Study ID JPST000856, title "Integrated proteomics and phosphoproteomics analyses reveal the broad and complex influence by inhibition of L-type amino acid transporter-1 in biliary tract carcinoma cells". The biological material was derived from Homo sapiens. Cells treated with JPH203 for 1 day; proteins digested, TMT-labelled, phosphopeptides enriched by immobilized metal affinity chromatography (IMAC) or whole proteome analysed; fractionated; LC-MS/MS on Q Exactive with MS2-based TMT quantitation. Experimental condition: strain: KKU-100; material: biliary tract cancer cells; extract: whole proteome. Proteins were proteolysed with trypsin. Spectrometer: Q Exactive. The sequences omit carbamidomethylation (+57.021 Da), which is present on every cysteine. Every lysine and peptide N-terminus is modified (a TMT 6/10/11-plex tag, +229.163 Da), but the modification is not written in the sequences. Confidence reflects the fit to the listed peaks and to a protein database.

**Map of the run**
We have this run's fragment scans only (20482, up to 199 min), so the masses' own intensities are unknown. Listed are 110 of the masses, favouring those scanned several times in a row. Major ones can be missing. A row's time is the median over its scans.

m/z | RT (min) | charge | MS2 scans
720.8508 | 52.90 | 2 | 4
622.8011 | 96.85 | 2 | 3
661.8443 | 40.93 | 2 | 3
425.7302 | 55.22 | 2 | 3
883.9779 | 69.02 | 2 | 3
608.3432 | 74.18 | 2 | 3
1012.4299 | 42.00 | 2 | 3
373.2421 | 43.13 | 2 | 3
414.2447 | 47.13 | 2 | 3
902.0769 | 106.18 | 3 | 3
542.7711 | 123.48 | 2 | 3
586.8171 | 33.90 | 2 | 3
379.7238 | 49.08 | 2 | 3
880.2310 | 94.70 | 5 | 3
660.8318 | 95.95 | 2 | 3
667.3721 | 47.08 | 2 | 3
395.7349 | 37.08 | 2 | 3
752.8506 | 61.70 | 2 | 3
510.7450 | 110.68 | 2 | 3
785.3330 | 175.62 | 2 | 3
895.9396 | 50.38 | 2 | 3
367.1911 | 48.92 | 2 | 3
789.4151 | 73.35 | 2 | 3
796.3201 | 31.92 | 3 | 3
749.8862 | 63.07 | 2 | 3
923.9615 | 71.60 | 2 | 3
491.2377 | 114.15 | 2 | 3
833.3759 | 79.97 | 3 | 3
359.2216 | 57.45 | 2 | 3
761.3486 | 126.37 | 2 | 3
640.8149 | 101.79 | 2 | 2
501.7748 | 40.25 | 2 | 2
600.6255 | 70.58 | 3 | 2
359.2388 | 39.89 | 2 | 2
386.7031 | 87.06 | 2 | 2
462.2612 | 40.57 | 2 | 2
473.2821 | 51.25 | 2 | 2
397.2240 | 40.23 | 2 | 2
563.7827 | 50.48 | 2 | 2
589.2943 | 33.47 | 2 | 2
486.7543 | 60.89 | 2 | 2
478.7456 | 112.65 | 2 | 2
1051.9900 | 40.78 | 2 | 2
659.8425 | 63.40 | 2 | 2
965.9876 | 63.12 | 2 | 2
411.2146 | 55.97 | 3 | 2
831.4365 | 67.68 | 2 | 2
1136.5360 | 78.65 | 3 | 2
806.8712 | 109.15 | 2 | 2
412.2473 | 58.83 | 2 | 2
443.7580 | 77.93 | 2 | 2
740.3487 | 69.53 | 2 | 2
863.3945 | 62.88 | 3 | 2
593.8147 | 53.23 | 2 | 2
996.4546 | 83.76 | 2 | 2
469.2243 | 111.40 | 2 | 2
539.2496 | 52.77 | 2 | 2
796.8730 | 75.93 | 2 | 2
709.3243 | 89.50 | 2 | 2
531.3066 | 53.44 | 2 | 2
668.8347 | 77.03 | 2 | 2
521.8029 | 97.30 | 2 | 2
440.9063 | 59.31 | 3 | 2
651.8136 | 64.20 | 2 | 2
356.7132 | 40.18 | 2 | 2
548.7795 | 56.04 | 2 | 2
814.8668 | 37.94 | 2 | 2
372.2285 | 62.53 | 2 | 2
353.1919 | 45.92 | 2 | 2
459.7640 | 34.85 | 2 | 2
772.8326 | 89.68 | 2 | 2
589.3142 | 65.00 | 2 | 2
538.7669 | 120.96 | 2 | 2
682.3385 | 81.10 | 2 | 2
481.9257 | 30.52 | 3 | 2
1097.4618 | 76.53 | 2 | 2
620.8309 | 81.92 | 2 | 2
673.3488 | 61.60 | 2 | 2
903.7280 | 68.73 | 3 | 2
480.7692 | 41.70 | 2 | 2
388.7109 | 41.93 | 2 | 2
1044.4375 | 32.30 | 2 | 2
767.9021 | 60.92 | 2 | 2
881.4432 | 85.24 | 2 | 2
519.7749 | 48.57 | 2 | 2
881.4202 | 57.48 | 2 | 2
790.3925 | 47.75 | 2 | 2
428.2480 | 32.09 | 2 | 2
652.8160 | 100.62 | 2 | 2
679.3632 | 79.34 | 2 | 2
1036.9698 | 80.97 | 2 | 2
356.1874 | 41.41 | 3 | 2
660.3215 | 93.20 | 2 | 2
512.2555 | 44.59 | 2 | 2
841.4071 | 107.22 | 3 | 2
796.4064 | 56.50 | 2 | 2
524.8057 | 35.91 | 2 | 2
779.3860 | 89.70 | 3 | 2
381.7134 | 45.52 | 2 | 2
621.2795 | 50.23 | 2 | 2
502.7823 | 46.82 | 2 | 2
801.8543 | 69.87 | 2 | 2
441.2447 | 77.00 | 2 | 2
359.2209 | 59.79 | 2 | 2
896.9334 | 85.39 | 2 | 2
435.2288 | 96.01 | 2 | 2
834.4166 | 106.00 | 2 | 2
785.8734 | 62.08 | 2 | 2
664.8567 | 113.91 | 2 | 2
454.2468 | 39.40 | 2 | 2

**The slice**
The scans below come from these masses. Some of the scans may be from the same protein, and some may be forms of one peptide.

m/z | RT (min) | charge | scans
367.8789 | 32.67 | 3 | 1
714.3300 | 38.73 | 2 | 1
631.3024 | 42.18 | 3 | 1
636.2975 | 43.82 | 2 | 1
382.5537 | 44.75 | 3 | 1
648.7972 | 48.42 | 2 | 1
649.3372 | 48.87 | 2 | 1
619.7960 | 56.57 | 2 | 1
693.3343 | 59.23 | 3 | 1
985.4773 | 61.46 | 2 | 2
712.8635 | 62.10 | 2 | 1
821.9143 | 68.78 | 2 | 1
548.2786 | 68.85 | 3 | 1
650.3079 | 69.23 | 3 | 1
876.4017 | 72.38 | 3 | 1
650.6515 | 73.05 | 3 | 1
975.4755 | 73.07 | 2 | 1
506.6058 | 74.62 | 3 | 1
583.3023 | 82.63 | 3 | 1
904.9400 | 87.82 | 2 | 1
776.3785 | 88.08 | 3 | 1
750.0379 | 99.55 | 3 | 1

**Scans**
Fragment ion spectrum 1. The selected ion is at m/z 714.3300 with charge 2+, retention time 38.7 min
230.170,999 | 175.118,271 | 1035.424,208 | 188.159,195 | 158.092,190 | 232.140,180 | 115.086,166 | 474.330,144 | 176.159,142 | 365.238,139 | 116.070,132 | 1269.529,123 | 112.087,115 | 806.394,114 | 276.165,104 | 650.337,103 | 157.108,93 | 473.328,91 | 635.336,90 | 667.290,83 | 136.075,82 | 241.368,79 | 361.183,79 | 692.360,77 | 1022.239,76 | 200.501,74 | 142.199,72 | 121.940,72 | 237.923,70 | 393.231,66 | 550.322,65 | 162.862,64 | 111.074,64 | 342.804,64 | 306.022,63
Candidates, best first:
- YGQGGNCTEGR	very high
Interpreted peaks: y1 at 175.118 | y2 at 232.140 | y3 at 361.183 | y10 at 1035.424 | b1 at 393.231 | b4 at 635.336 | b5 at 692.360 | b6 at 806.394 | y1-H2O at 157.108 | y1-NH3 at 158.092 | a1 at 365.238 | a3 at 550.322 | imm R-NH3 at 112.087 | imm Y at 136.075 | whole tag at 230.170

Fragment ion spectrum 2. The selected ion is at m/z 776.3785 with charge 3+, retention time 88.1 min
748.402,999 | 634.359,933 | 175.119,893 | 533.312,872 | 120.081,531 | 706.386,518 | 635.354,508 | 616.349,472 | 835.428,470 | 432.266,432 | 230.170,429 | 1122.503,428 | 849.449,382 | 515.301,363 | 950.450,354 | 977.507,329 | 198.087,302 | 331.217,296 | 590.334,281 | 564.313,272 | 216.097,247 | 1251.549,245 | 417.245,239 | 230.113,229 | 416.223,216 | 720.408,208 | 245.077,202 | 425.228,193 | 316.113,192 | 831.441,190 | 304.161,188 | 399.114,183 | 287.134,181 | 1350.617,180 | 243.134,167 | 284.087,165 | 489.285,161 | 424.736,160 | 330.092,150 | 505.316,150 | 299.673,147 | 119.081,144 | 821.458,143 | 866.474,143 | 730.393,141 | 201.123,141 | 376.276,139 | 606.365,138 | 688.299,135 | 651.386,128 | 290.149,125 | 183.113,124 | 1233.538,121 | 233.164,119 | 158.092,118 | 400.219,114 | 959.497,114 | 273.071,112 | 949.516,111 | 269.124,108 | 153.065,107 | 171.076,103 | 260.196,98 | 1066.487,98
Candidates, best first:
- TTTTNTQVEGDDEAAFLER	very high
Interpreted peaks: y1 at 175.119 | y2 at 304.161 | y3 at 417.245 | y4 at 564.313 | y5 at 635.354 | y6 at 706.386 | y7 at 835.428 | y8 at 950.450 | y10 at 1122.503 | y11 at 1251.549 | y12 at 1350.617 | b1 at 331.217 | b2 at 432.266 | b3 at 533.312 | b4 at 634.359 | b5 at 748.402 | b6 at 849.449 | b7 at 977.507 | y1-NH3 at 158.092 | y2-NH3 at 287.134 | y3-NH3 at 400.219 | y11-H2O at 1233.538 | b3-H2O at 515.301 | b4-H2O at 616.349 | b5-H2O at 730.393 | b6-H2O at 831.441 | b7-H2O at 959.497 | a3 at 505.316 | a4 at 606.365 | a5 at 720.408 | a6 at 821.458 | a7 at 949.516 | internal TN-H2O at 198.087 | internal TN at 216.097 | internal TQ at 230.113 | internal LE at 243.134 | internal DE at 245.077 | internal AAF at 290.149 | internal DEA at 316.113 | imm F at 120.081 | whole tag at 230.170

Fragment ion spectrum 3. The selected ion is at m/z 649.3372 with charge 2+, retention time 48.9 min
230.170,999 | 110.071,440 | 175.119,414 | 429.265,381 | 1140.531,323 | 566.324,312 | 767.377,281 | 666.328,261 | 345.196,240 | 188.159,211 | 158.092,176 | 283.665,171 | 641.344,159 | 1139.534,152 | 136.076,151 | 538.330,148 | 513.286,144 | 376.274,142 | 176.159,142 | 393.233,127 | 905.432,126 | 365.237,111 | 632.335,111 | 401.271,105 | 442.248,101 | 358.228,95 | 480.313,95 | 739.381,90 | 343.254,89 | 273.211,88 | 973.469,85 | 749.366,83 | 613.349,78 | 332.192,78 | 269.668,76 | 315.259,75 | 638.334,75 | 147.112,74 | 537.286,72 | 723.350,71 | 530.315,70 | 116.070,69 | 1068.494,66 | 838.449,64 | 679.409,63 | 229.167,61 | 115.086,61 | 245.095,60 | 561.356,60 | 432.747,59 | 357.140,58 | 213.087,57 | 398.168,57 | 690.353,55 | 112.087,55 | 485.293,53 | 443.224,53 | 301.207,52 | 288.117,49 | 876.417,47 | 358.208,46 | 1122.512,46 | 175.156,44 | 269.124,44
Candidates, best first:
- YSGETVQER	high
Interpreted peaks: y1 at 175.119 | y5 at 632.335 | y8 at 905.432 | b1 at 393.233 | b3 at 537.286 | b4 at 666.328 | b5 at 767.377 | y1-NH3 at 158.092 | b5-H2O at 749.366 | a1 at 365.237 | a4 at 638.334 | a5 at 739.381 | internal GET at 288.117 | imm R-NH3 at 112.087 | imm Y at 136.076 | whole tag at 230.170

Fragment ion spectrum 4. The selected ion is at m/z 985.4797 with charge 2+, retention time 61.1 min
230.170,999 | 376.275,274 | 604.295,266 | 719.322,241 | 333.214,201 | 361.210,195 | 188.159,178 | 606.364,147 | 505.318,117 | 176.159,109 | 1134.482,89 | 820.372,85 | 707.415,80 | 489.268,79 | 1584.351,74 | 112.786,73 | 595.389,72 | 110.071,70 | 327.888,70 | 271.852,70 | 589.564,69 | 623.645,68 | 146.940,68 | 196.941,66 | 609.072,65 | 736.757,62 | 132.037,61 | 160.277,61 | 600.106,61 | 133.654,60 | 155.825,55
Candidates, best first:
- MQN(+0.98)DTAENETTEK	very high
Interpreted peaks: y1 at 376.275 | y2 at 505.318 | y3 at 606.364 | y4 at 707.415 | b1 at 361.210 | b2 at 489.268 | b3 at 604.295 | b4 at 719.322 | b5 at 820.372 | b8 at 1134.482 | a1 at 333.214 | whole tag at 230.170

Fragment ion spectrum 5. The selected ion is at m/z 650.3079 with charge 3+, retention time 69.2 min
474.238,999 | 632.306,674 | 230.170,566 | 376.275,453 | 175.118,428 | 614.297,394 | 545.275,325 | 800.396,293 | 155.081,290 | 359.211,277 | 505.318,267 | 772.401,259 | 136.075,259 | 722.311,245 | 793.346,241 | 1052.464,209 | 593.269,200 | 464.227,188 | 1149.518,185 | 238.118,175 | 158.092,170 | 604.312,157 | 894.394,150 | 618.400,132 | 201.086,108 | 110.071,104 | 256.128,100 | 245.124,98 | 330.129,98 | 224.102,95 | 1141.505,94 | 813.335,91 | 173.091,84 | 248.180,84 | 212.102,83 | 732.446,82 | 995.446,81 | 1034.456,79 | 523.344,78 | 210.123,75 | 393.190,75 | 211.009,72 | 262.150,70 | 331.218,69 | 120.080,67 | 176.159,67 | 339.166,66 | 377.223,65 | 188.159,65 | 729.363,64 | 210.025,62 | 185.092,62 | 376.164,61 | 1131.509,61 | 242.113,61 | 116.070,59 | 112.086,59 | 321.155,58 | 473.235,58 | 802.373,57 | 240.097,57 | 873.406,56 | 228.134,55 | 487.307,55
Candidates, best first:
- EN(+0.98)ASPAPGTTAEEAMSR	very high
Interpreted peaks: y1 at 175.118 | y2 at 262.150 | y3 at 393.190 | y4 at 464.227 | y5 at 593.269 | y6 at 722.311 | y7 at 793.346 | y8 at 894.394 | y9 at 995.446 | y10 at 1052.464 | y11 at 1149.518 | b1 at 359.211 | b2 at 474.238 | b3 at 545.275 | b4 at 632.306 | b5 at 729.363 | b6 at 800.396 | y1-NH3 at 158.092 | y2-NH3 at 245.124 | y3-NH3 at 376.164 | y4-NH3 2+ at 224.102 | y10-H2O at 1034.456 | y11-H2O at 1131.509 | b4-H2O at 614.297 | a1 at 331.218 | a4 at 604.312 | a6 at 772.401 | internal PG at 155.081 | internal TA at 173.091 | internal SP at 185.092 | internal AE at 201.086 | internal ASP-H2O at 238.118 | internal ASP at 256.128 | internal AEE at 330.129 | imm R-NH3 at 112.086 | whole tag at 230.170

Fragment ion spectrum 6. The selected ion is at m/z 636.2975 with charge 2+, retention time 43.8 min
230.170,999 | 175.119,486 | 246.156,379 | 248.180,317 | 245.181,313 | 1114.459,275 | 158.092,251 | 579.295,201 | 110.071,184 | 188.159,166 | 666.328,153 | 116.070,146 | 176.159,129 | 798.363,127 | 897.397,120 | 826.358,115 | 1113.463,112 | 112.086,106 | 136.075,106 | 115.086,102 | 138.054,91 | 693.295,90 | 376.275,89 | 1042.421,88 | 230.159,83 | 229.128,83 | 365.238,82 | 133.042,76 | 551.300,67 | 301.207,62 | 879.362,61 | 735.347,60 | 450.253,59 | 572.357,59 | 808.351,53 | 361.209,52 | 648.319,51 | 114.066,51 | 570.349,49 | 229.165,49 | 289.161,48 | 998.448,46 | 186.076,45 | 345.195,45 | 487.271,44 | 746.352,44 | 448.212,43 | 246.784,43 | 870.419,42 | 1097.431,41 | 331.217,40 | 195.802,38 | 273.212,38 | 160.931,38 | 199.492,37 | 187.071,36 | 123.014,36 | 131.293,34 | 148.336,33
Candidates, best first:
- YGESCAEAR	very high
Interpreted peaks: y1 at 175.119 | y2 at 246.156 | y6 at 693.295 | y8 at 879.362 | b2 at 450.253 | b3 at 579.295 | b4 at 666.328 | b5 at 826.358 | b6 at 897.397 | y1-NH3 at 158.092 | y2-NH3 at 229.128 | b4-H2O at 648.319 | b5-H2O at 808.351 | a1 at 365.238 | a3 at 551.300 | a5 at 798.363 | imm R-NH3 at 112.086 | imm C(cam) at 133.042 | imm Y at 136.075 | whole tag at 230.170

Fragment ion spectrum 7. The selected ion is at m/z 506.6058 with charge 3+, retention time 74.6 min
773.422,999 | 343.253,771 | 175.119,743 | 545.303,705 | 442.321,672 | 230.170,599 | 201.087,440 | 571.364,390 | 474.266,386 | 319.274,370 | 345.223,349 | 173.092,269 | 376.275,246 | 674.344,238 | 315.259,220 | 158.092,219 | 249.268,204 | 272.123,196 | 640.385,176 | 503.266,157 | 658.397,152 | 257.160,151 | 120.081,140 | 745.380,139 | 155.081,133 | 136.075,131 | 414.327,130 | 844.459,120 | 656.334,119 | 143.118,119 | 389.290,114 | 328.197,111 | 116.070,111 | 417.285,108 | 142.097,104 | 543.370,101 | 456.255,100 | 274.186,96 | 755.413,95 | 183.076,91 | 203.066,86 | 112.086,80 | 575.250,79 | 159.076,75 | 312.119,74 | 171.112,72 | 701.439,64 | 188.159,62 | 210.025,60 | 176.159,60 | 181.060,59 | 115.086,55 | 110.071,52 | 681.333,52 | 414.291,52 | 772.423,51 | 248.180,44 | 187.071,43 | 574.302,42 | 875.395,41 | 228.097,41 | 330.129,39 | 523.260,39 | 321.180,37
Candidates, best first:
- LVESDAEAEAVR	very high
Interpreted peaks: y1 at 175.119 | y2 at 274.186 | y3 at 345.223 | y4 at 474.266 | y5 at 545.303 | y6 at 674.344 | y7 at 745.380 | b1 at 343.253 | b2 at 442.321 | b3 at 571.364 | b4 at 658.397 | b5 at 773.422 | b6 at 844.459 | y1-NH3 at 158.092 | y2-NH3 at 257.160 | y3-NH3 at 328.197 | y4-H2O at 456.255 | y6-H2O at 656.334 | b4-H2O at 640.385 | b5-H2O at 755.413 | a1 at 315.259 | a2 at 414.327 | a3 at 543.370 | internal AV-CO at 143.118 | internal DA-CO at 159.076 | internal AV at 171.112 | internal AE-CO at 173.092 | internal AE-H2O at 183.076 | internal DA at 187.071 | internal AE at 201.087 | internal SD at 203.066 | internal AEA at 272.123 | internal EAE-H2O at 312.119 | internal EAE at 330.129 | imm R-NH3 at 112.086 | whole tag at 230.170

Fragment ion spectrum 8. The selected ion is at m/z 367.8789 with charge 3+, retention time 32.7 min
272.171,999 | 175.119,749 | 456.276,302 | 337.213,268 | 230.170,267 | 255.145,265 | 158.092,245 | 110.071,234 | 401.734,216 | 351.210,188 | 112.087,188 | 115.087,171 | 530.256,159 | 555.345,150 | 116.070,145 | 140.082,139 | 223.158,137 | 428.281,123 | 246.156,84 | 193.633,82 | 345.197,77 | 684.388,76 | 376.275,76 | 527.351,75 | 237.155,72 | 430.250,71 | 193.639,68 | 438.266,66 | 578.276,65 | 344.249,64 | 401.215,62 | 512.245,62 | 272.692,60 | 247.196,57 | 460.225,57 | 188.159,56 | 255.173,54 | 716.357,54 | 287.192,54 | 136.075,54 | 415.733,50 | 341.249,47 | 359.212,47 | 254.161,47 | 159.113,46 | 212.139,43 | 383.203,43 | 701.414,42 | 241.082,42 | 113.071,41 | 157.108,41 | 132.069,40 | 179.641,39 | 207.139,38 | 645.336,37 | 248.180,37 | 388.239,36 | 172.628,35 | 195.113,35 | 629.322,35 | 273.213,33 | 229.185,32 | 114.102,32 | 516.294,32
Candidates, best first:
- RSVEEPR	very high
Interpreted peaks: y1 at 175.119 | y2 at 272.171 | y3 at 401.215 | y4 at 530.256 | y5 at 629.322 | y6 at 716.357 | b1 2+ at 193.639 | b2 2+ at 237.155 | b4 at 701.414 | b4 2+ at 351.210 | b5 2+ at 415.733 | y1-H2O at 157.108 | y1-NH3 at 158.092 | y2-H2O at 254.161 | y2-NH3 at 255.145 | y3-H2O at 383.203 | y4-H2O at 512.245 | b2-NH3 at 456.276 | b3-NH3 at 555.345 | b4-NH3 at 684.388 | imm R-NH3 at 112.087 | whole tag at 230.170

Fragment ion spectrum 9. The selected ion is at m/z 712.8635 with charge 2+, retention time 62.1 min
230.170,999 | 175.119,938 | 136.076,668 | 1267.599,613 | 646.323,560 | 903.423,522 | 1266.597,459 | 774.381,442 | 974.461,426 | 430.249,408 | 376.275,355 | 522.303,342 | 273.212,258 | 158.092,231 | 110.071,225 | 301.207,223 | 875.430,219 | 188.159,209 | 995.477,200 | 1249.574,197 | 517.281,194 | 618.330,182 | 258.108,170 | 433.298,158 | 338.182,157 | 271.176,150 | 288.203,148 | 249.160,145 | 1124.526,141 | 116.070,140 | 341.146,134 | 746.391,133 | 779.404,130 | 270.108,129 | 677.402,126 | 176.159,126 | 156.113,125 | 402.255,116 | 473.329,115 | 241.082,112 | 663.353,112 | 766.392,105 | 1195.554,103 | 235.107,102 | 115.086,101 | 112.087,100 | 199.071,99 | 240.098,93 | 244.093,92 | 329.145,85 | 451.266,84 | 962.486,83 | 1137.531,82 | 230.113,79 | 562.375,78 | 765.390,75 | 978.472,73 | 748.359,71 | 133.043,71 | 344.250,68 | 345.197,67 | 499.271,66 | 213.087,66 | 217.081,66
Candidates, best first:
- AESEQEAYLR	very high
Interpreted peaks: y1 at 175.119 | y2 at 288.203 | y3 at 451.266 | y4 at 522.303 | y6 at 779.404 | y8 at 995.477 | y9 at 1124.526 | b1 at 301.207 | b2 at 430.249 | b3 at 517.281 | b4 at 646.323 | b5 at 774.381 | b6 at 903.423 | b7 at 974.461 | b8 at 1137.531 | y1-NH3 at 158.092 | y2-NH3 at 271.176 | b3-H2O at 499.271 | a1 at 273.212 | a2 at 402.255 | a4 at 618.330 | a5 at 746.391 | a6 at 875.430 | internal ES-H2O at 199.071 | internal ES at 217.081 | internal EQ-CO at 230.113 | internal AY at 235.107 | internal EQ-H2O at 240.098 | internal EQ at 258.108 | internal QEA at 329.145 | imm R-NH3 at 112.087 | imm Y at 136.076 | whole tag at 230.170

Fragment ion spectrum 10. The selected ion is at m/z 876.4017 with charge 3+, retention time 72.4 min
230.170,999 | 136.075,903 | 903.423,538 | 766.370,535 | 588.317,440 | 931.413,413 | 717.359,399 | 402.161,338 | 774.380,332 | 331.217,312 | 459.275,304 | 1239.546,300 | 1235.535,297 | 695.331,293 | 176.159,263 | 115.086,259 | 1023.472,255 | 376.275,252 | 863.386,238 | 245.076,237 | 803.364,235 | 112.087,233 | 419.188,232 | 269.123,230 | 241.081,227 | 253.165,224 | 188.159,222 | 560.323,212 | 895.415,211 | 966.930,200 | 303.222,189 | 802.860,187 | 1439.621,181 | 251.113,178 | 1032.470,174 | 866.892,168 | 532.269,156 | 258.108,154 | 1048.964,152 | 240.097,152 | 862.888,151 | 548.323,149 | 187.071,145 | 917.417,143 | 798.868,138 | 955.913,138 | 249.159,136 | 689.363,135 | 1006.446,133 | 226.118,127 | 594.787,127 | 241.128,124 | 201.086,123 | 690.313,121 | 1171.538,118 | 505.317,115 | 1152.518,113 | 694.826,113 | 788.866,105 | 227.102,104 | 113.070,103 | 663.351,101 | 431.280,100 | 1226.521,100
Candidates, best first:
- TQEEGEERAESEQEAYLRED	very high
Interpreted peaks: y3 at 419.188 | y4 at 532.269 | y5 at 695.331 | y6 at 766.370 | y7 at 895.415 | y8 at 1023.472 | y9 at 1152.518 | y10 at 1239.546 | y12 at 1439.621 | y14 2+ at 862.888 | y16 2+ at 955.913 | b1 at 331.217 | b2 at 459.275 | b3 at 588.317 | b4 at 717.359 | b5 at 774.380 | b6 at 903.423 | b7 at 1032.470 | b8 2+ at 594.787 | b10 2+ at 694.826 | b12 2+ at 802.860 | b13 2+ at 866.892 | b14 2+ at 931.413 | b15 2+ at 966.930 | y2-H2O at 245.076 | y3-NH3 at 402.161 | y8-NH3 at 1006.446 | b8-NH3 at 1171.538 | a1 at 303.222 | a2 at 431.280 | a3 at 560.323 | a4 at 689.363 | internal EG at 187.071 | internal AE at 201.086 | internal QE-H2O at 240.097 | internal QE at 258.108 | imm R-NH3 at 112.087 | imm Y at 136.075 | whole tag at 230.170 | b12 2+ isotope at 803.364 | y14 2+ isotope at 863.386

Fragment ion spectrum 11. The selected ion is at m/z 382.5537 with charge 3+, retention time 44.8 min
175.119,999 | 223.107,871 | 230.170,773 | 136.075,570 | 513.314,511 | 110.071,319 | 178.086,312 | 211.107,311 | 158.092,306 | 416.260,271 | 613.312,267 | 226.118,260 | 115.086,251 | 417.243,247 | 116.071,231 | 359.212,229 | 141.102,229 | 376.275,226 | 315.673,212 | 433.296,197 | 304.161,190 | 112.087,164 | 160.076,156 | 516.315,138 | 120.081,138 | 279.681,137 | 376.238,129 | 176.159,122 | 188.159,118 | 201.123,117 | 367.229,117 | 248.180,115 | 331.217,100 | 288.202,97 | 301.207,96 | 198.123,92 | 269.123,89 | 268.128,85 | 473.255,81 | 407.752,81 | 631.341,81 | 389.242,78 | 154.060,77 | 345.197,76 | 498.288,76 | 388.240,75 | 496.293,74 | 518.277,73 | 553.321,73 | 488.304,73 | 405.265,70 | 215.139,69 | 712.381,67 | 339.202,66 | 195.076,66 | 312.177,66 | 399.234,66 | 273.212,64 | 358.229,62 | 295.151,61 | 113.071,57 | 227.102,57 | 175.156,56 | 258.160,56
Candidates, best first:
- ERDVLER	high
Interpreted peaks: y1 at 175.119 | y2 at 304.161 | y3 at 417.243 | y4 at 516.315 | y5 at 631.341 | b1 at 359.212 | b2 2+ at 258.160 | b3 2+ at 315.673 | y1-NH3 at 158.092 | y3-H2O at 399.234 | b2-NH3 at 498.288 | b3-NH3 at 613.312 | b4-NH3 at 712.381 | a1 at 331.217 | imm R-NH3 at 112.087 | whole tag at 230.170

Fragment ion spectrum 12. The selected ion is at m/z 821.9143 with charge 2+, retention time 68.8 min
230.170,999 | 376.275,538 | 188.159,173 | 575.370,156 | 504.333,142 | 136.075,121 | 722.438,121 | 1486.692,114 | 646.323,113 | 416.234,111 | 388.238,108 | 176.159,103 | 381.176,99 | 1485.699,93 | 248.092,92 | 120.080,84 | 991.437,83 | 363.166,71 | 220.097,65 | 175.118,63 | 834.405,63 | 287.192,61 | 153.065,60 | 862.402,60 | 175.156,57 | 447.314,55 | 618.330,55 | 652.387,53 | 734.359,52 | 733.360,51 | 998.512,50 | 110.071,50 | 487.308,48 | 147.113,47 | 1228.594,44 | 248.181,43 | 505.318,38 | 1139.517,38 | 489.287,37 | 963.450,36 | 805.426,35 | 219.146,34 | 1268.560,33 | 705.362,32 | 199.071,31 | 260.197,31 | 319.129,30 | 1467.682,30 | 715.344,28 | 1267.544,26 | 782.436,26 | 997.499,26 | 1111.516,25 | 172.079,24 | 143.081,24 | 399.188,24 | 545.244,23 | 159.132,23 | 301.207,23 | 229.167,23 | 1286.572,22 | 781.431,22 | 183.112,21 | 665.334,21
Candidates, best first:
- GETESEEFEK	very high
Interpreted peaks: y1 at 376.275 | y2 at 505.318 | y3 at 652.387 | y4 at 781.431 | y6 at 997.499 | b1 at 287.192 | b2 at 416.234 | b4 at 646.323 | b5 at 733.360 | b6 at 862.402 | b7 at 991.437 | b9 at 1267.544 | y2-H2O at 487.308 | b5-H2O at 715.344 | a2 at 388.238 | a3 at 489.287 | a4 at 618.330 | a5 at 705.362 | a6 at 834.405 | a7 at 963.450 | imm F at 120.080 | whole tag at 230.170

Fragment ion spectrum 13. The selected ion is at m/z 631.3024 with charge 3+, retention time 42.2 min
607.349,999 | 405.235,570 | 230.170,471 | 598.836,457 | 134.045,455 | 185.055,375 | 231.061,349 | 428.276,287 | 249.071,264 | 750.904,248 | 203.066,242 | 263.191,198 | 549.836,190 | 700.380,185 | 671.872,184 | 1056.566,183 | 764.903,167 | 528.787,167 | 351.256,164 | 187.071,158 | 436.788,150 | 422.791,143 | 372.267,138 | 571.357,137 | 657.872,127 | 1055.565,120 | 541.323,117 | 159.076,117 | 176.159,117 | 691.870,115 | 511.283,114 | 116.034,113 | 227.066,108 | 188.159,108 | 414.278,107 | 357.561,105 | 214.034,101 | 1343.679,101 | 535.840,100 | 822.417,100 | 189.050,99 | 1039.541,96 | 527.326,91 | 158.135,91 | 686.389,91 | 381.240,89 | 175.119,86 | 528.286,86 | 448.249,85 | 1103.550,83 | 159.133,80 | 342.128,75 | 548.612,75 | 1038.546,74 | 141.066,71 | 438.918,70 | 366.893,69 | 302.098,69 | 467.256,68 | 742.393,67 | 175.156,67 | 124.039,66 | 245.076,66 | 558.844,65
Candidates, best first:
- KREPEDEGEDDD	very high
Interpreted peaks: y1 at 134.045 | y2 at 249.071 | b2 2+ at 372.267 | b3 2+ at 436.788 | b5 2+ at 549.836 | b6 2+ at 607.349 | b7 2+ at 671.872 | b8 2+ at 700.380 | b9 2+ at 764.903 | b10 2+ at 822.417 | y1-H2O at 116.034 | y2-H2O at 231.061 | b3-NH3 2+ at 428.276 | b5-NH3 2+ at 541.323 | b6-NH3 2+ at 598.836 | b8-NH3 2+ at 691.870 | internal EG-CO at 159.076 | internal EG at 187.071 | internal ED-H2O at 227.066 | internal ED at 245.076 | internal DEG at 302.098 | internal PED at 342.128 | whole tag at 230.170

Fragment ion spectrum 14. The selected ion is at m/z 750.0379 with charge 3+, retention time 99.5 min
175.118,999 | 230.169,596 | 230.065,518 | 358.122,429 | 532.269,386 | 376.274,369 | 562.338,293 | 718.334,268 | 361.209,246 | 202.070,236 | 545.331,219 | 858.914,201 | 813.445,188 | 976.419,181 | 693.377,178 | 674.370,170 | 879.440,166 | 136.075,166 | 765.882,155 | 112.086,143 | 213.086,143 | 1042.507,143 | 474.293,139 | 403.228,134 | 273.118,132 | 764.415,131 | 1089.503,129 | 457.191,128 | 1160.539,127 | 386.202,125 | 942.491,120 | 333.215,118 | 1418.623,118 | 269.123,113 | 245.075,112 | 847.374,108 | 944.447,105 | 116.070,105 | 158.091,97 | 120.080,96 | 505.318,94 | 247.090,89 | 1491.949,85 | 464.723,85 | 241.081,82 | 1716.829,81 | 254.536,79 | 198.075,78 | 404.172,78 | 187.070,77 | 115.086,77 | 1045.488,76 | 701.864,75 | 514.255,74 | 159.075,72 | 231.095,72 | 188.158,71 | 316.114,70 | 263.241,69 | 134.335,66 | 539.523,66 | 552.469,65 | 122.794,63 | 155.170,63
Candidates, best first:
- MLAEREEALEEADELDR	very high
Interpreted peaks: y1 at 175.118 | y3 at 403.228 | y4 at 532.269 | y6 at 718.334 | y7 at 847.374 | y8 at 976.419 | y9 at 1089.503 | y10 at 1160.539 | y12 at 1418.623 | y16 2+ at 944.447 | b1 at 361.209 | b2 at 474.293 | b3 at 545.331 | b4 at 674.370 | b11 2+ at 765.882 | b13 at 1716.829 | b13 2+ at 858.914 | y1-NH3 at 158.091 | y2-NH3 at 273.118 | y3-NH3 at 386.202 | y4-H2O at 514.255 | b5-NH3 at 813.445 | b6-NH3 at 942.491 | a1 at 333.215 | internal AD-CO at 159.075 | internal AD at 187.070 | internal DE at 245.075 | internal EAD at 316.114 | imm R-NH3 at 112.086 | whole tag at 230.169

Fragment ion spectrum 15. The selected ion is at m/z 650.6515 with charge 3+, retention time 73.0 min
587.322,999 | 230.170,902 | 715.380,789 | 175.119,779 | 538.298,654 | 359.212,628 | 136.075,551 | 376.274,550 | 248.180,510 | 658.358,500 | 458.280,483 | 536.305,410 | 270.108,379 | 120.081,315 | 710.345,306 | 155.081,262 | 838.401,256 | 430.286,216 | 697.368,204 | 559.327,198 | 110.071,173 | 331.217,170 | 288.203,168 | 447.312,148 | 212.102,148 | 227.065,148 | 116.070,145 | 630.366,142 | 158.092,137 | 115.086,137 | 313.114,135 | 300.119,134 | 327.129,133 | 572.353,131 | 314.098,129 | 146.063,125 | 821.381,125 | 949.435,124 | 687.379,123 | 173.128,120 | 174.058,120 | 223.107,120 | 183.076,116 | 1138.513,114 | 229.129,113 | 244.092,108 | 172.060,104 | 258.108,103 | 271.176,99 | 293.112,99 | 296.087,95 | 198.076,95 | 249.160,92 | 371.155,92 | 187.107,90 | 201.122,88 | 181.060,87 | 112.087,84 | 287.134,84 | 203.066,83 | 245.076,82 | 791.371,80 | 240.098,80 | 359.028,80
Candidates, best first:
- EVEAGPGDQQGDSYLR	very high
Interpreted peaks: y1 at 175.119 | y2 at 288.203 | y4 at 538.298 | y6 at 710.345 | y7 at 838.401 | y10 at 1138.513 | b1 at 359.212 | b2 at 458.280 | b3 at 587.322 | b4 at 658.358 | b5 at 715.380 | y1-NH3 at 158.092 | y2-NH3 at 271.176 | y7-NH3 at 821.381 | y8-NH3 at 949.435 | b5-H2O at 697.368 | a1 at 331.217 | a2 at 430.286 | a3 at 559.327 | a4 at 630.366 | internal GP at 155.081 | internal DS at 203.066 | internal GPG at 212.102 | internal EAG-H2O at 240.098 | internal DQ at 244.092 | internal EAG at 258.108 | internal PGD at 270.108 | internal GPGD at 327.129 | imm R-NH3 at 112.087 | imm Y at 136.075 | whole tag at 230.170

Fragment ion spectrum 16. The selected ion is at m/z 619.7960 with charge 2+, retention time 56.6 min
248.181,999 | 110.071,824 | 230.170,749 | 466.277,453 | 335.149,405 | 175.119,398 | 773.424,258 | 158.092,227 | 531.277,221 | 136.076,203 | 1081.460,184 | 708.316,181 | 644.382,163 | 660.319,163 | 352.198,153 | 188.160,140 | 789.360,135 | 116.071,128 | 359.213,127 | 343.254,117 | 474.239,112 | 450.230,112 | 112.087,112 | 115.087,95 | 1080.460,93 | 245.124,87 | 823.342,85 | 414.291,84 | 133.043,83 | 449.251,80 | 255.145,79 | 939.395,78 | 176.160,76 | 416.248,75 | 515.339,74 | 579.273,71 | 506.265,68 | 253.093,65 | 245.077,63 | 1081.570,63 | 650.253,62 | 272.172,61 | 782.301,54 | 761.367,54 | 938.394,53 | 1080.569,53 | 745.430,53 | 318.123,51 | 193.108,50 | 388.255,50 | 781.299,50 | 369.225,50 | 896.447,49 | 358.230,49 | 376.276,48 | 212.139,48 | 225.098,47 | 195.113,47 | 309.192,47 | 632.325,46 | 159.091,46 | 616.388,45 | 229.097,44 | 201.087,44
Candidates, best first:
- WDEETSSR	very high
Interpreted peaks: y1 at 175.119 | y4 at 450.230 | y5 at 579.273 | y6 at 708.316 | y7 at 823.342 | b1 at 416.248 | b2 at 531.277 | b3 at 660.319 | b4 at 789.360 | y1-NH3 at 158.092 | y2-NH3 at 245.124 | a1 at 388.255 | a3 at 632.325 | a4 at 761.367 | imm R-NH3 at 112.087 | imm W at 159.091 | whole tag at 230.170
Probable co-eluting peptide: LATEEPPPR (2+), giving y2 at 272.172 | y3 at 369.225 | b2 at 414.291 | y4 at 466.277 | b3 at 515.339 | b4 at 644.382 | b5 at 773.424 | y8 at 896.447

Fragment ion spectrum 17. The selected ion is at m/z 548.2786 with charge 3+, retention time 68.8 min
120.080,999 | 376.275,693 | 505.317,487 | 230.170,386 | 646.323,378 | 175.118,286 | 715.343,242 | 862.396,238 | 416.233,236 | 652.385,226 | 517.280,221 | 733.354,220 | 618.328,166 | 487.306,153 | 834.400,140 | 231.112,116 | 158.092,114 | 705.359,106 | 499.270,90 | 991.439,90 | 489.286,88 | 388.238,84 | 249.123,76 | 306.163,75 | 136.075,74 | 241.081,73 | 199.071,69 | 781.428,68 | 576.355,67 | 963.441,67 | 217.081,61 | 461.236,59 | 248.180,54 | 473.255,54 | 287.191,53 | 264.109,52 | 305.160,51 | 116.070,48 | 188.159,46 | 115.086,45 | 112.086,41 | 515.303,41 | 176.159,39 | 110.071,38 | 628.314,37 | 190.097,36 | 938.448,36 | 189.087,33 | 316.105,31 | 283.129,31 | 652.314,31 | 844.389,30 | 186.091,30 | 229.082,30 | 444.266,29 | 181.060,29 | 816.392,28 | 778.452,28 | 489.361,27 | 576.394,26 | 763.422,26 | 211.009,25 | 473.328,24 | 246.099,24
The same neutral mass as scan 12, at another charge and at about the same time. Shared peaks include that scan's b4, b5, b6, b7, y1, y2, y3 and y4.
Candidates, best first:
- GETESEEFEK	very high
Interpreted peaks: y1 at 376.275 | y2 at 505.317 | y3 at 652.385 | y4 at 781.428 | b1 at 287.191 | b2 at 416.233 | b3 at 517.280 | b4 at 646.323 | b5 at 733.354 | b6 at 862.396 | b7 at 991.439 | y2-H2O at 487.306 | y4-H2O at 763.422 | b3-H2O at 499.270 | b4-H2O at 628.314 | b5-H2O at 715.343 | b6-H2O at 844.389 | a2 at 388.238 | a3 at 489.286 | a4 at 618.328 | a5 at 705.359 | a6 at 834.400 | a7 at 963.441 | internal ES-CO at 189.087 | internal ES-H2O at 199.071 | internal ES at 217.081 | imm F at 120.080 | whole tag at 230.170

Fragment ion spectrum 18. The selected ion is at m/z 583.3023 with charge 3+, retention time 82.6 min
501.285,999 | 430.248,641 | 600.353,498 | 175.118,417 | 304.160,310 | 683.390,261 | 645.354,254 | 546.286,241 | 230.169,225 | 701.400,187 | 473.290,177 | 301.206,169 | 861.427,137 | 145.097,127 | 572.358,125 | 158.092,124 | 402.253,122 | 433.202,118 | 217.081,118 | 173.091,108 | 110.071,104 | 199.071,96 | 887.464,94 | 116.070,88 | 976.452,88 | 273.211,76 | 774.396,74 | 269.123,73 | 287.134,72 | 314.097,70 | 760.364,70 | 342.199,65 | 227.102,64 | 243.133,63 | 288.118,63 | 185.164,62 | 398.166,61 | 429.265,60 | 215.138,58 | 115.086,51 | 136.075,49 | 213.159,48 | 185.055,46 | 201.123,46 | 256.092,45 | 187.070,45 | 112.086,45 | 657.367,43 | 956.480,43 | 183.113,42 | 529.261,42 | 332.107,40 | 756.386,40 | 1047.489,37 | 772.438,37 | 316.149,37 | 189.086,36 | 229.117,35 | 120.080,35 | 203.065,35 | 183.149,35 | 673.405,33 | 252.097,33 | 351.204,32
Candidates, best first:
- AEAVTADSEVLEER	very high
Interpreted peaks: y1 at 175.118 | y2 at 304.160 | y3 at 433.202 | y4 at 546.286 | y5 at 645.354 | y6 at 774.396 | y7 at 861.427 | y8 at 976.452 | y9 at 1047.489 | b1 at 301.206 | b2 at 430.248 | b3 at 501.285 | b4 at 600.353 | b5 at 701.400 | b6 at 772.438 | b7 at 887.464 | y1-NH3 at 158.092 | y2-NH3 at 287.134 | y4-NH3 at 529.261 | y6-H2O at 756.386 | b5-H2O at 683.390 | b8-H2O at 956.480 | a1 at 273.211 | a2 at 402.253 | a3 at 473.290 | a4 at 572.358 | a5 at 673.405 | internal TA-CO at 145.097 | internal TA at 173.091 | internal VT-H2O at 183.113 | internal DS-H2O at 185.055 | internal VL-CO at 185.164 | internal AD at 187.070 | internal SE-CO at 189.086 | internal SE-H2O at 199.071 | internal VT at 201.123 | internal DS at 203.065 | internal VL at 213.159 | internal LE-CO at 215.138 | internal SE at 217.081 | internal EV at 229.117 | internal LE at 243.133 | internal TAD at 288.118 | internal DSE-H2O at 314.097 | internal SEV at 316.149 | internal DSE at 332.107 | internal EVL at 342.199 | imm R-NH3 at 112.086 | whole tag at 230.169

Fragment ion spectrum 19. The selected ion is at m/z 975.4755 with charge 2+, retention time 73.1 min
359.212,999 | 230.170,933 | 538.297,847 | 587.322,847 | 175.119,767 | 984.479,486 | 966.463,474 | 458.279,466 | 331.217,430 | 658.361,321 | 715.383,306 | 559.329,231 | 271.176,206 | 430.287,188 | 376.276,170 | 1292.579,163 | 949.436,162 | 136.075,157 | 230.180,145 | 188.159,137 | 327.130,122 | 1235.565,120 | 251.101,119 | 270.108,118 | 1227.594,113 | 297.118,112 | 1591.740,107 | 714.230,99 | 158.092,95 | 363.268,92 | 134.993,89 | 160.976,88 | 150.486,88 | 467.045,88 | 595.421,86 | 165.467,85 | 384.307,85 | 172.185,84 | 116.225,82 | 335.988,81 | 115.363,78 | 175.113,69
Same neutral mass as scan 15, in a different charge state and at about the same time. The peaks in common include that scan's b1, b2, b3, b4, b5, y1 and y4.
Candidates, best first:
- EVEAGPGDQQGDSYLR	very high
Interpreted peaks: y1 at 175.119 | y4 at 538.297 | y8 at 966.463 | y11 at 1235.565 | y12 at 1292.579 | y15 at 1591.740 | b1 at 359.212 | b2 at 458.279 | b3 at 587.322 | b4 at 658.361 | b5 at 715.383 | b8 at 984.479 | y1-NH3 at 158.092 | y2-NH3 at 271.176 | y8-NH3 at 949.436 | a1 at 331.217 | a2 at 430.287 | a3 at 559.329 | internal SY at 251.101 | internal PGD at 270.108 | internal GPGD at 327.130 | imm Y at 136.075 | whole tag at 230.170

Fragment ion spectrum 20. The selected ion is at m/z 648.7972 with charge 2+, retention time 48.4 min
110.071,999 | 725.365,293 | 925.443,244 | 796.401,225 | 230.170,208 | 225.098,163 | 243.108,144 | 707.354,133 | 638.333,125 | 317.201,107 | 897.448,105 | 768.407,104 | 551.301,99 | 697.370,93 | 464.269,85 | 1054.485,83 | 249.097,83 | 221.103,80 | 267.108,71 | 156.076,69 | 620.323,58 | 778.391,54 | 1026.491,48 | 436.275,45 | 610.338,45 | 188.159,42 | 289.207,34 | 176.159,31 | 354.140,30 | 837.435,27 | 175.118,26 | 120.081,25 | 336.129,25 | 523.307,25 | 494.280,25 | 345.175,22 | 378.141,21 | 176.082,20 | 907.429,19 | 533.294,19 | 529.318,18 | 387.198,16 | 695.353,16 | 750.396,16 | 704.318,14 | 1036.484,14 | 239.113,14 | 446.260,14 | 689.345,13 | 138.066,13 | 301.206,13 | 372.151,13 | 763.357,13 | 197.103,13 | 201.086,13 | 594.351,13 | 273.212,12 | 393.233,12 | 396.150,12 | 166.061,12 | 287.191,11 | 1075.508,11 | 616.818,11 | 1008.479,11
Candidates, best first:
- SFSSSAEEHS	very high
Interpreted peaks: y2 at 243.108 | y3 at 372.151 | b1 at 317.201 | b2 at 464.269 | b3 at 551.301 | b4 at 638.333 | b5 at 725.365 | b6 at 796.401 | b7 at 925.443 | b8 at 1054.485 | y2-H2O at 225.098 | y3-H2O at 354.140 | b2-H2O at 446.260 | b3-H2O at 533.294 | b4-H2O at 620.323 | b5-H2O at 707.354 | b6-H2O at 778.391 | b7-H2O at 907.429 | b8-H2O at 1036.484 | a1 at 289.207 | a2 at 436.275 | a3 at 523.307 | a4 at 610.338 | a5 at 697.370 | a6 at 768.407 | a7 at 897.448 | a8 at 1026.491 | internal AE at 201.086 | internal EH-CO at 239.113 | internal EH-H2O at 249.097 | internal EH at 267.108 | internal EEH-H2O at 378.141 | internal EEH at 396.150 | imm H at 110.071 | imm F at 120.081 | whole tag at 230.170

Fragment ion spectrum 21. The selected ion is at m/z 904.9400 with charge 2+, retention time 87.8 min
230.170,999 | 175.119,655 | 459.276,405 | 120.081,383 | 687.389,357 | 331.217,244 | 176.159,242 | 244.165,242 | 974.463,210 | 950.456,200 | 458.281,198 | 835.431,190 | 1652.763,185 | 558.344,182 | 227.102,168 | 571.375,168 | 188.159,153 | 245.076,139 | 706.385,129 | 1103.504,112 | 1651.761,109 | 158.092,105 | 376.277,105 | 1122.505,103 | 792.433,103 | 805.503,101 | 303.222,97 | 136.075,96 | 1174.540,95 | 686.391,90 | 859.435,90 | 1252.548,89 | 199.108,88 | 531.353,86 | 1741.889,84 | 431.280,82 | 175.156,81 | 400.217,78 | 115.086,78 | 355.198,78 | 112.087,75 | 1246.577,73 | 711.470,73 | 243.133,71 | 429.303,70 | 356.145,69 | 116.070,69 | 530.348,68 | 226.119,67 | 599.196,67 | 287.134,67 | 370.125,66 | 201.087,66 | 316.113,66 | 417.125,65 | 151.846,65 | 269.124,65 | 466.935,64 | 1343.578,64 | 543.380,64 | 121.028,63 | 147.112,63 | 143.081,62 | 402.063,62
Against scan 2, this peptide measures about 518.25 Da lighter. Recurring here: that scan's b1, y1, y6, y7, y8 and y10.
Candidates, best first:
- TQVEGDDEAAFLER	high
Interpreted peaks: y1 at 175.119 | y6 at 706.385 | y7 at 835.431 | y8 at 950.456 | y10 at 1122.505 | b1 at 331.217 | b2 at 459.276 | b3 at 558.344 | b4 at 687.389 | b6 at 859.435 | b7 at 974.463 | b8 at 1103.504 | b9 at 1174.540 | y1-NH3 at 158.092 | y2-NH3 at 287.134 | y3-NH3 at 400.217 | a1 at 303.222 | a2 at 431.280 | a3 at 530.348 | internal AA-CO at 115.086 | internal AA at 143.081 | internal EA at 201.087 | internal LE at 243.133 | internal DE at 245.076 | internal DEA at 316.113 | internal EGDD at 417.125 | imm R-NH3 at 112.087 | imm F at 120.081 | whole tag at 230.170

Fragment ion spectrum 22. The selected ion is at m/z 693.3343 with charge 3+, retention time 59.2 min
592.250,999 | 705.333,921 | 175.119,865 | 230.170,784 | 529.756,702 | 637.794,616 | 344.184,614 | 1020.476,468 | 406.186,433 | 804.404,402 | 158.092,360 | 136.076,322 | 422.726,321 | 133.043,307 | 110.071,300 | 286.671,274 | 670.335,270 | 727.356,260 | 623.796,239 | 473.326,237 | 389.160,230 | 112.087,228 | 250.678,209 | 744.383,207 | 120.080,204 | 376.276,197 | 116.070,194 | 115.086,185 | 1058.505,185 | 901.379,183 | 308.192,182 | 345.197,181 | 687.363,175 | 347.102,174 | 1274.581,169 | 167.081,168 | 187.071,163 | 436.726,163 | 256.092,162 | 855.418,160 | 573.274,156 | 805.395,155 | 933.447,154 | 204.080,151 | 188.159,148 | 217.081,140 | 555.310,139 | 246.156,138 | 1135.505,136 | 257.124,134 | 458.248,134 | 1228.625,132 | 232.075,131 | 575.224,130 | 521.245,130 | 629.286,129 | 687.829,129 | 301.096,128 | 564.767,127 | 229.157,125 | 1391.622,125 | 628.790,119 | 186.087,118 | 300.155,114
Candidates, best first:
- ARDDGQADSEVLGECAR	high
Interpreted peaks: y1 at 175.119 | y2 at 246.156 | y3 at 406.186 | y5 at 592.250 | y6 at 705.333 | y7 at 804.404 | y8 at 933.447 | y9 at 1020.476 | y10 at 1135.505 | y13 at 1391.622 | b2 2+ at 229.157 | b3 2+ at 286.671 | b4 at 687.363 | b4 2+ at 344.184 | b5 at 744.383 | b6 2+ at 436.726 | b8 at 1058.505 | b8 2+ at 529.756 | b9 2+ at 573.274 | b10 at 1274.581 | b10 2+ at 637.794 | y1-NH3 at 158.092 | y3-NH3 at 389.160 | y5-NH3 at 575.224 | b3-NH3 at 555.310 | b4-NH3 at 670.335 | b5-NH3 at 727.356 | b6-NH3 at 855.418 | b8-NH3 2+ at 521.245 | b10-H2O 2+ at 628.790 | b10-NH3 2+ at 629.286 | internal GQ at 186.087 | internal AD at 187.071 | internal CA-CO at 204.080 | internal SE at 217.081 | internal CA at 232.075 | internal GQA at 257.124 | internal LGE at 300.155 | internal GEC at 347.102 | imm R-NH3 at 112.087 | imm C(cam) at 133.043 | whole tag at 230.170

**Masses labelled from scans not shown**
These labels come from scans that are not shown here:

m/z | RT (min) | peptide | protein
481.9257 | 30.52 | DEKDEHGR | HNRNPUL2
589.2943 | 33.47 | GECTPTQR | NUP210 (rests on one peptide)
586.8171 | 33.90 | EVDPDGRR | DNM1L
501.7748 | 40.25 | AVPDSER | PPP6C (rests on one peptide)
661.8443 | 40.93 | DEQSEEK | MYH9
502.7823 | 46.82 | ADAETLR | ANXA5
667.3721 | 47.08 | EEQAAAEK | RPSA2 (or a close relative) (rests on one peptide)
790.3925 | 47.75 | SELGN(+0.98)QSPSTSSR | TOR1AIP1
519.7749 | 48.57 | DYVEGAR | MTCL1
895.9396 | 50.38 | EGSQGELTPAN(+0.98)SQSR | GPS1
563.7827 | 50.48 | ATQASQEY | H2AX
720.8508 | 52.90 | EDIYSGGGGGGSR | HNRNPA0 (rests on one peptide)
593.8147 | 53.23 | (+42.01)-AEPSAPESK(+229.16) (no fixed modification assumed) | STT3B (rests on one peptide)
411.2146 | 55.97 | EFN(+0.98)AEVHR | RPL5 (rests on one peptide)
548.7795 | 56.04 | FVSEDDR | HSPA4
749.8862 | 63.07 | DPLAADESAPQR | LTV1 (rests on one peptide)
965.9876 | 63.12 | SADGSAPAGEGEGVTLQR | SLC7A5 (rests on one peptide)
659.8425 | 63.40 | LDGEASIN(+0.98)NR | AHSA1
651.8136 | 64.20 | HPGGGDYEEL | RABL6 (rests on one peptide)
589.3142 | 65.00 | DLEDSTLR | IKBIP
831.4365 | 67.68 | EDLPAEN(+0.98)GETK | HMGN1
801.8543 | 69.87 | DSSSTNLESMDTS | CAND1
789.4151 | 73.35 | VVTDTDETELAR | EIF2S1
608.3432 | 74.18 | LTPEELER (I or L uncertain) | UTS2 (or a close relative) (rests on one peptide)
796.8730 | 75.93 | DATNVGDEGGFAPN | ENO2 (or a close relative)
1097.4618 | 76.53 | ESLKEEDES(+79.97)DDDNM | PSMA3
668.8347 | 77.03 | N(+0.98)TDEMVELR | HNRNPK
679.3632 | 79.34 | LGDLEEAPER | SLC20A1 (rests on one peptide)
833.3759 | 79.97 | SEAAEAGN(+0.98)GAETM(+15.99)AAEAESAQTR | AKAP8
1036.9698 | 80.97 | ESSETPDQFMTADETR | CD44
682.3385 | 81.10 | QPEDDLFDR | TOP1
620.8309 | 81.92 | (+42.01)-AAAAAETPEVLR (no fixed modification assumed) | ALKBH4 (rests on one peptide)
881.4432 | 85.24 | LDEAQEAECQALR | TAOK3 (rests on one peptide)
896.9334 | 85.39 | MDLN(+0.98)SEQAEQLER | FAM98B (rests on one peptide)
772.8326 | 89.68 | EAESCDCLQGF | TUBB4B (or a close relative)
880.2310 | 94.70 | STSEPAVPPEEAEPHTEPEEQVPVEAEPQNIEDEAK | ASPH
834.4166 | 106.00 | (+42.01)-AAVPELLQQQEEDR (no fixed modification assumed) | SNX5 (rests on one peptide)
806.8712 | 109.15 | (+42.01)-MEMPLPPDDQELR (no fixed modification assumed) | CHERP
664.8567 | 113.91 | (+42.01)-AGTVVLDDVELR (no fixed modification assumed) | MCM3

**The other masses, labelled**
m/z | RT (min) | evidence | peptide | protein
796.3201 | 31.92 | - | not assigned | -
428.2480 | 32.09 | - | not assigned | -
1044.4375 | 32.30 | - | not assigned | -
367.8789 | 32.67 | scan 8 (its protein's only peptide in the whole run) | RSVEEPR | ACSS2 (rests on one peptide)
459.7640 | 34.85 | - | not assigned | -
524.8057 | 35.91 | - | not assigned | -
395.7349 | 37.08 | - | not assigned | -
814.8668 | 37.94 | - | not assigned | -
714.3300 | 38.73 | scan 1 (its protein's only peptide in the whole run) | YGQGGNCTEGR | SCRN3 (rests on one peptide)
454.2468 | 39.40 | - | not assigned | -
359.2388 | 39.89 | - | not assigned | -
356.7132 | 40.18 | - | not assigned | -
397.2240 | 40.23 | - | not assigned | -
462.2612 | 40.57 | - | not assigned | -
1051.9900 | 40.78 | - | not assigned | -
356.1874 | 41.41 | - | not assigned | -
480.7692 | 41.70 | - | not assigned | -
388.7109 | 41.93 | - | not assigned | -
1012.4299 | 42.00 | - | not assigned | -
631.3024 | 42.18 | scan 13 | KREPEDEGEDDD | ANP32A
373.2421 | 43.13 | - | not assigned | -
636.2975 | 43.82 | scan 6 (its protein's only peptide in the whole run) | YGESCAEAR | SYT12 (rests on one peptide)
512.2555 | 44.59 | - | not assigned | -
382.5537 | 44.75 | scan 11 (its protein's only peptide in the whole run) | ERDVLER | AMPD2 (rests on one peptide)
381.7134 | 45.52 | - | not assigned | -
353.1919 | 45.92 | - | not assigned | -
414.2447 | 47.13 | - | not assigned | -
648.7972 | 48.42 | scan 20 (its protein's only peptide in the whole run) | SFSSSAEEHS | SGTB (rests on one peptide)
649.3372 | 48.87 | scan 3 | YSGETVQER | TIMMDC1
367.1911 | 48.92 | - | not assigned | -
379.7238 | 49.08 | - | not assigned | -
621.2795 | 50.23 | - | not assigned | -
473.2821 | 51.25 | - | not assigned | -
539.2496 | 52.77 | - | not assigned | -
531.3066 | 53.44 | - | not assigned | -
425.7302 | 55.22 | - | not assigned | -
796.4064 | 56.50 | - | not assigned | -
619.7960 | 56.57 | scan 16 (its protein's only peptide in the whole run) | WDEETSSR | PLCB3 (rests on one peptide)
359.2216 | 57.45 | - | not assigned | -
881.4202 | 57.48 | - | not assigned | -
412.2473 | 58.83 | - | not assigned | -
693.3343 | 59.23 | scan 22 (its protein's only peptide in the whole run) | ARDDGQADSEVLGECAR | RNF169 (rests on one peptide)
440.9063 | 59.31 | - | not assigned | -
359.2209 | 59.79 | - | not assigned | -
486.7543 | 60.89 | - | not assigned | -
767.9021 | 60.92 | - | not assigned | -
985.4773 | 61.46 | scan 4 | MQN(+0.98)DTAENETTEK | CALD1 (or a close relative)
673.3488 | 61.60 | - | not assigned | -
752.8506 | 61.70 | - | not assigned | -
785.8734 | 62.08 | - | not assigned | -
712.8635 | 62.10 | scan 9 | AESEQEAYLR | DIABLO
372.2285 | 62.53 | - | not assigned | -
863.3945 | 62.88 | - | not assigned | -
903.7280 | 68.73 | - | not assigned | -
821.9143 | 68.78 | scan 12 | GETESEEFEK | CALD1 (or a close relative)
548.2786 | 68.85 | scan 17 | GETESEEFEK | CALD1 (or a close relative)
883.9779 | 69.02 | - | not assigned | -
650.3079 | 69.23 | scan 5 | EN(+0.98)ASPAPGTTAEEAMSR | BAG6
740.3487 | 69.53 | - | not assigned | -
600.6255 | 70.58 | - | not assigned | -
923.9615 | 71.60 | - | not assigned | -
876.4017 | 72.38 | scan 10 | TQEEGEERAESEQEAYLRED | DIABLO
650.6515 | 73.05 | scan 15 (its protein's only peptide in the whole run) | EVEAGPGDQQGDSYLR | WDR62 (rests on one peptide)
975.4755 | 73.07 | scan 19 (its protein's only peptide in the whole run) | EVEAGPGDQQGDSYLR | WDR62 (rests on one peptide)
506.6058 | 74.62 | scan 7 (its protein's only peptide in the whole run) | LVESDAEAEAVR | CRNKL1 (rests on one peptide)
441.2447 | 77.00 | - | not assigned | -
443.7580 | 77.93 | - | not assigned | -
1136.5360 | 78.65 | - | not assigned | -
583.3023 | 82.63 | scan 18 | AEAVTADSEVLEER | TIMMDC1
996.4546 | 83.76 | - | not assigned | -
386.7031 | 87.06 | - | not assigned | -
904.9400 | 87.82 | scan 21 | TQVEGDDEAAFLER | CALD1 (or a close relative)
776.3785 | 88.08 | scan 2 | TTTTNTQVEGDDEAAFLER | CALD1 (or a close relative)
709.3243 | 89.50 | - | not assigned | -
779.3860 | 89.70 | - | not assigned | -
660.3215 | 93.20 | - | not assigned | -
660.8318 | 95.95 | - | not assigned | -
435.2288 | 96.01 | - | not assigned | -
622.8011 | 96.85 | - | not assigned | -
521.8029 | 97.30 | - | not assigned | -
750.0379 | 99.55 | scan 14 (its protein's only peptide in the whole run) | MLAEREEALEEADELDR | NOL12 (rests on one peptide)
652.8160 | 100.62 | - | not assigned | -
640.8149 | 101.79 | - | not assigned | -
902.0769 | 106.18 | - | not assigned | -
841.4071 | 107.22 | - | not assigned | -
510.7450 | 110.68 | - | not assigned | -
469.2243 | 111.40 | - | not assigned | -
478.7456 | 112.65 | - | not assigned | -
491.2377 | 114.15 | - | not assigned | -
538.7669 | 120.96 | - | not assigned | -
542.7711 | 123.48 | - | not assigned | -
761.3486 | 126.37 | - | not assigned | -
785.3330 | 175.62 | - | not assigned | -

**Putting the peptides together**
- Scans 2, 4, 12, 17 and 21: 4 peptides of Isoform 3 of Caldesmon (CALD1, Q05682-3). These scans cover residues 75-93, 131-143 and 309-318 of its 558 residues. Each could also come from a close relative.
- Scans 3 and 18: 2 peptides of Complex I assembly factor TIMMDC1, mitochondrial (TIMMDC1, Q9NPL8). These scans cover residues 25-38 and 212-220 of its 285 residues.
- Scans 9 and 10: 2 peptides of Diablo IAP-binding mitochondrial protein (DIABLO, Q9NR28). These scans cover residues 220-239 of its 239 residues.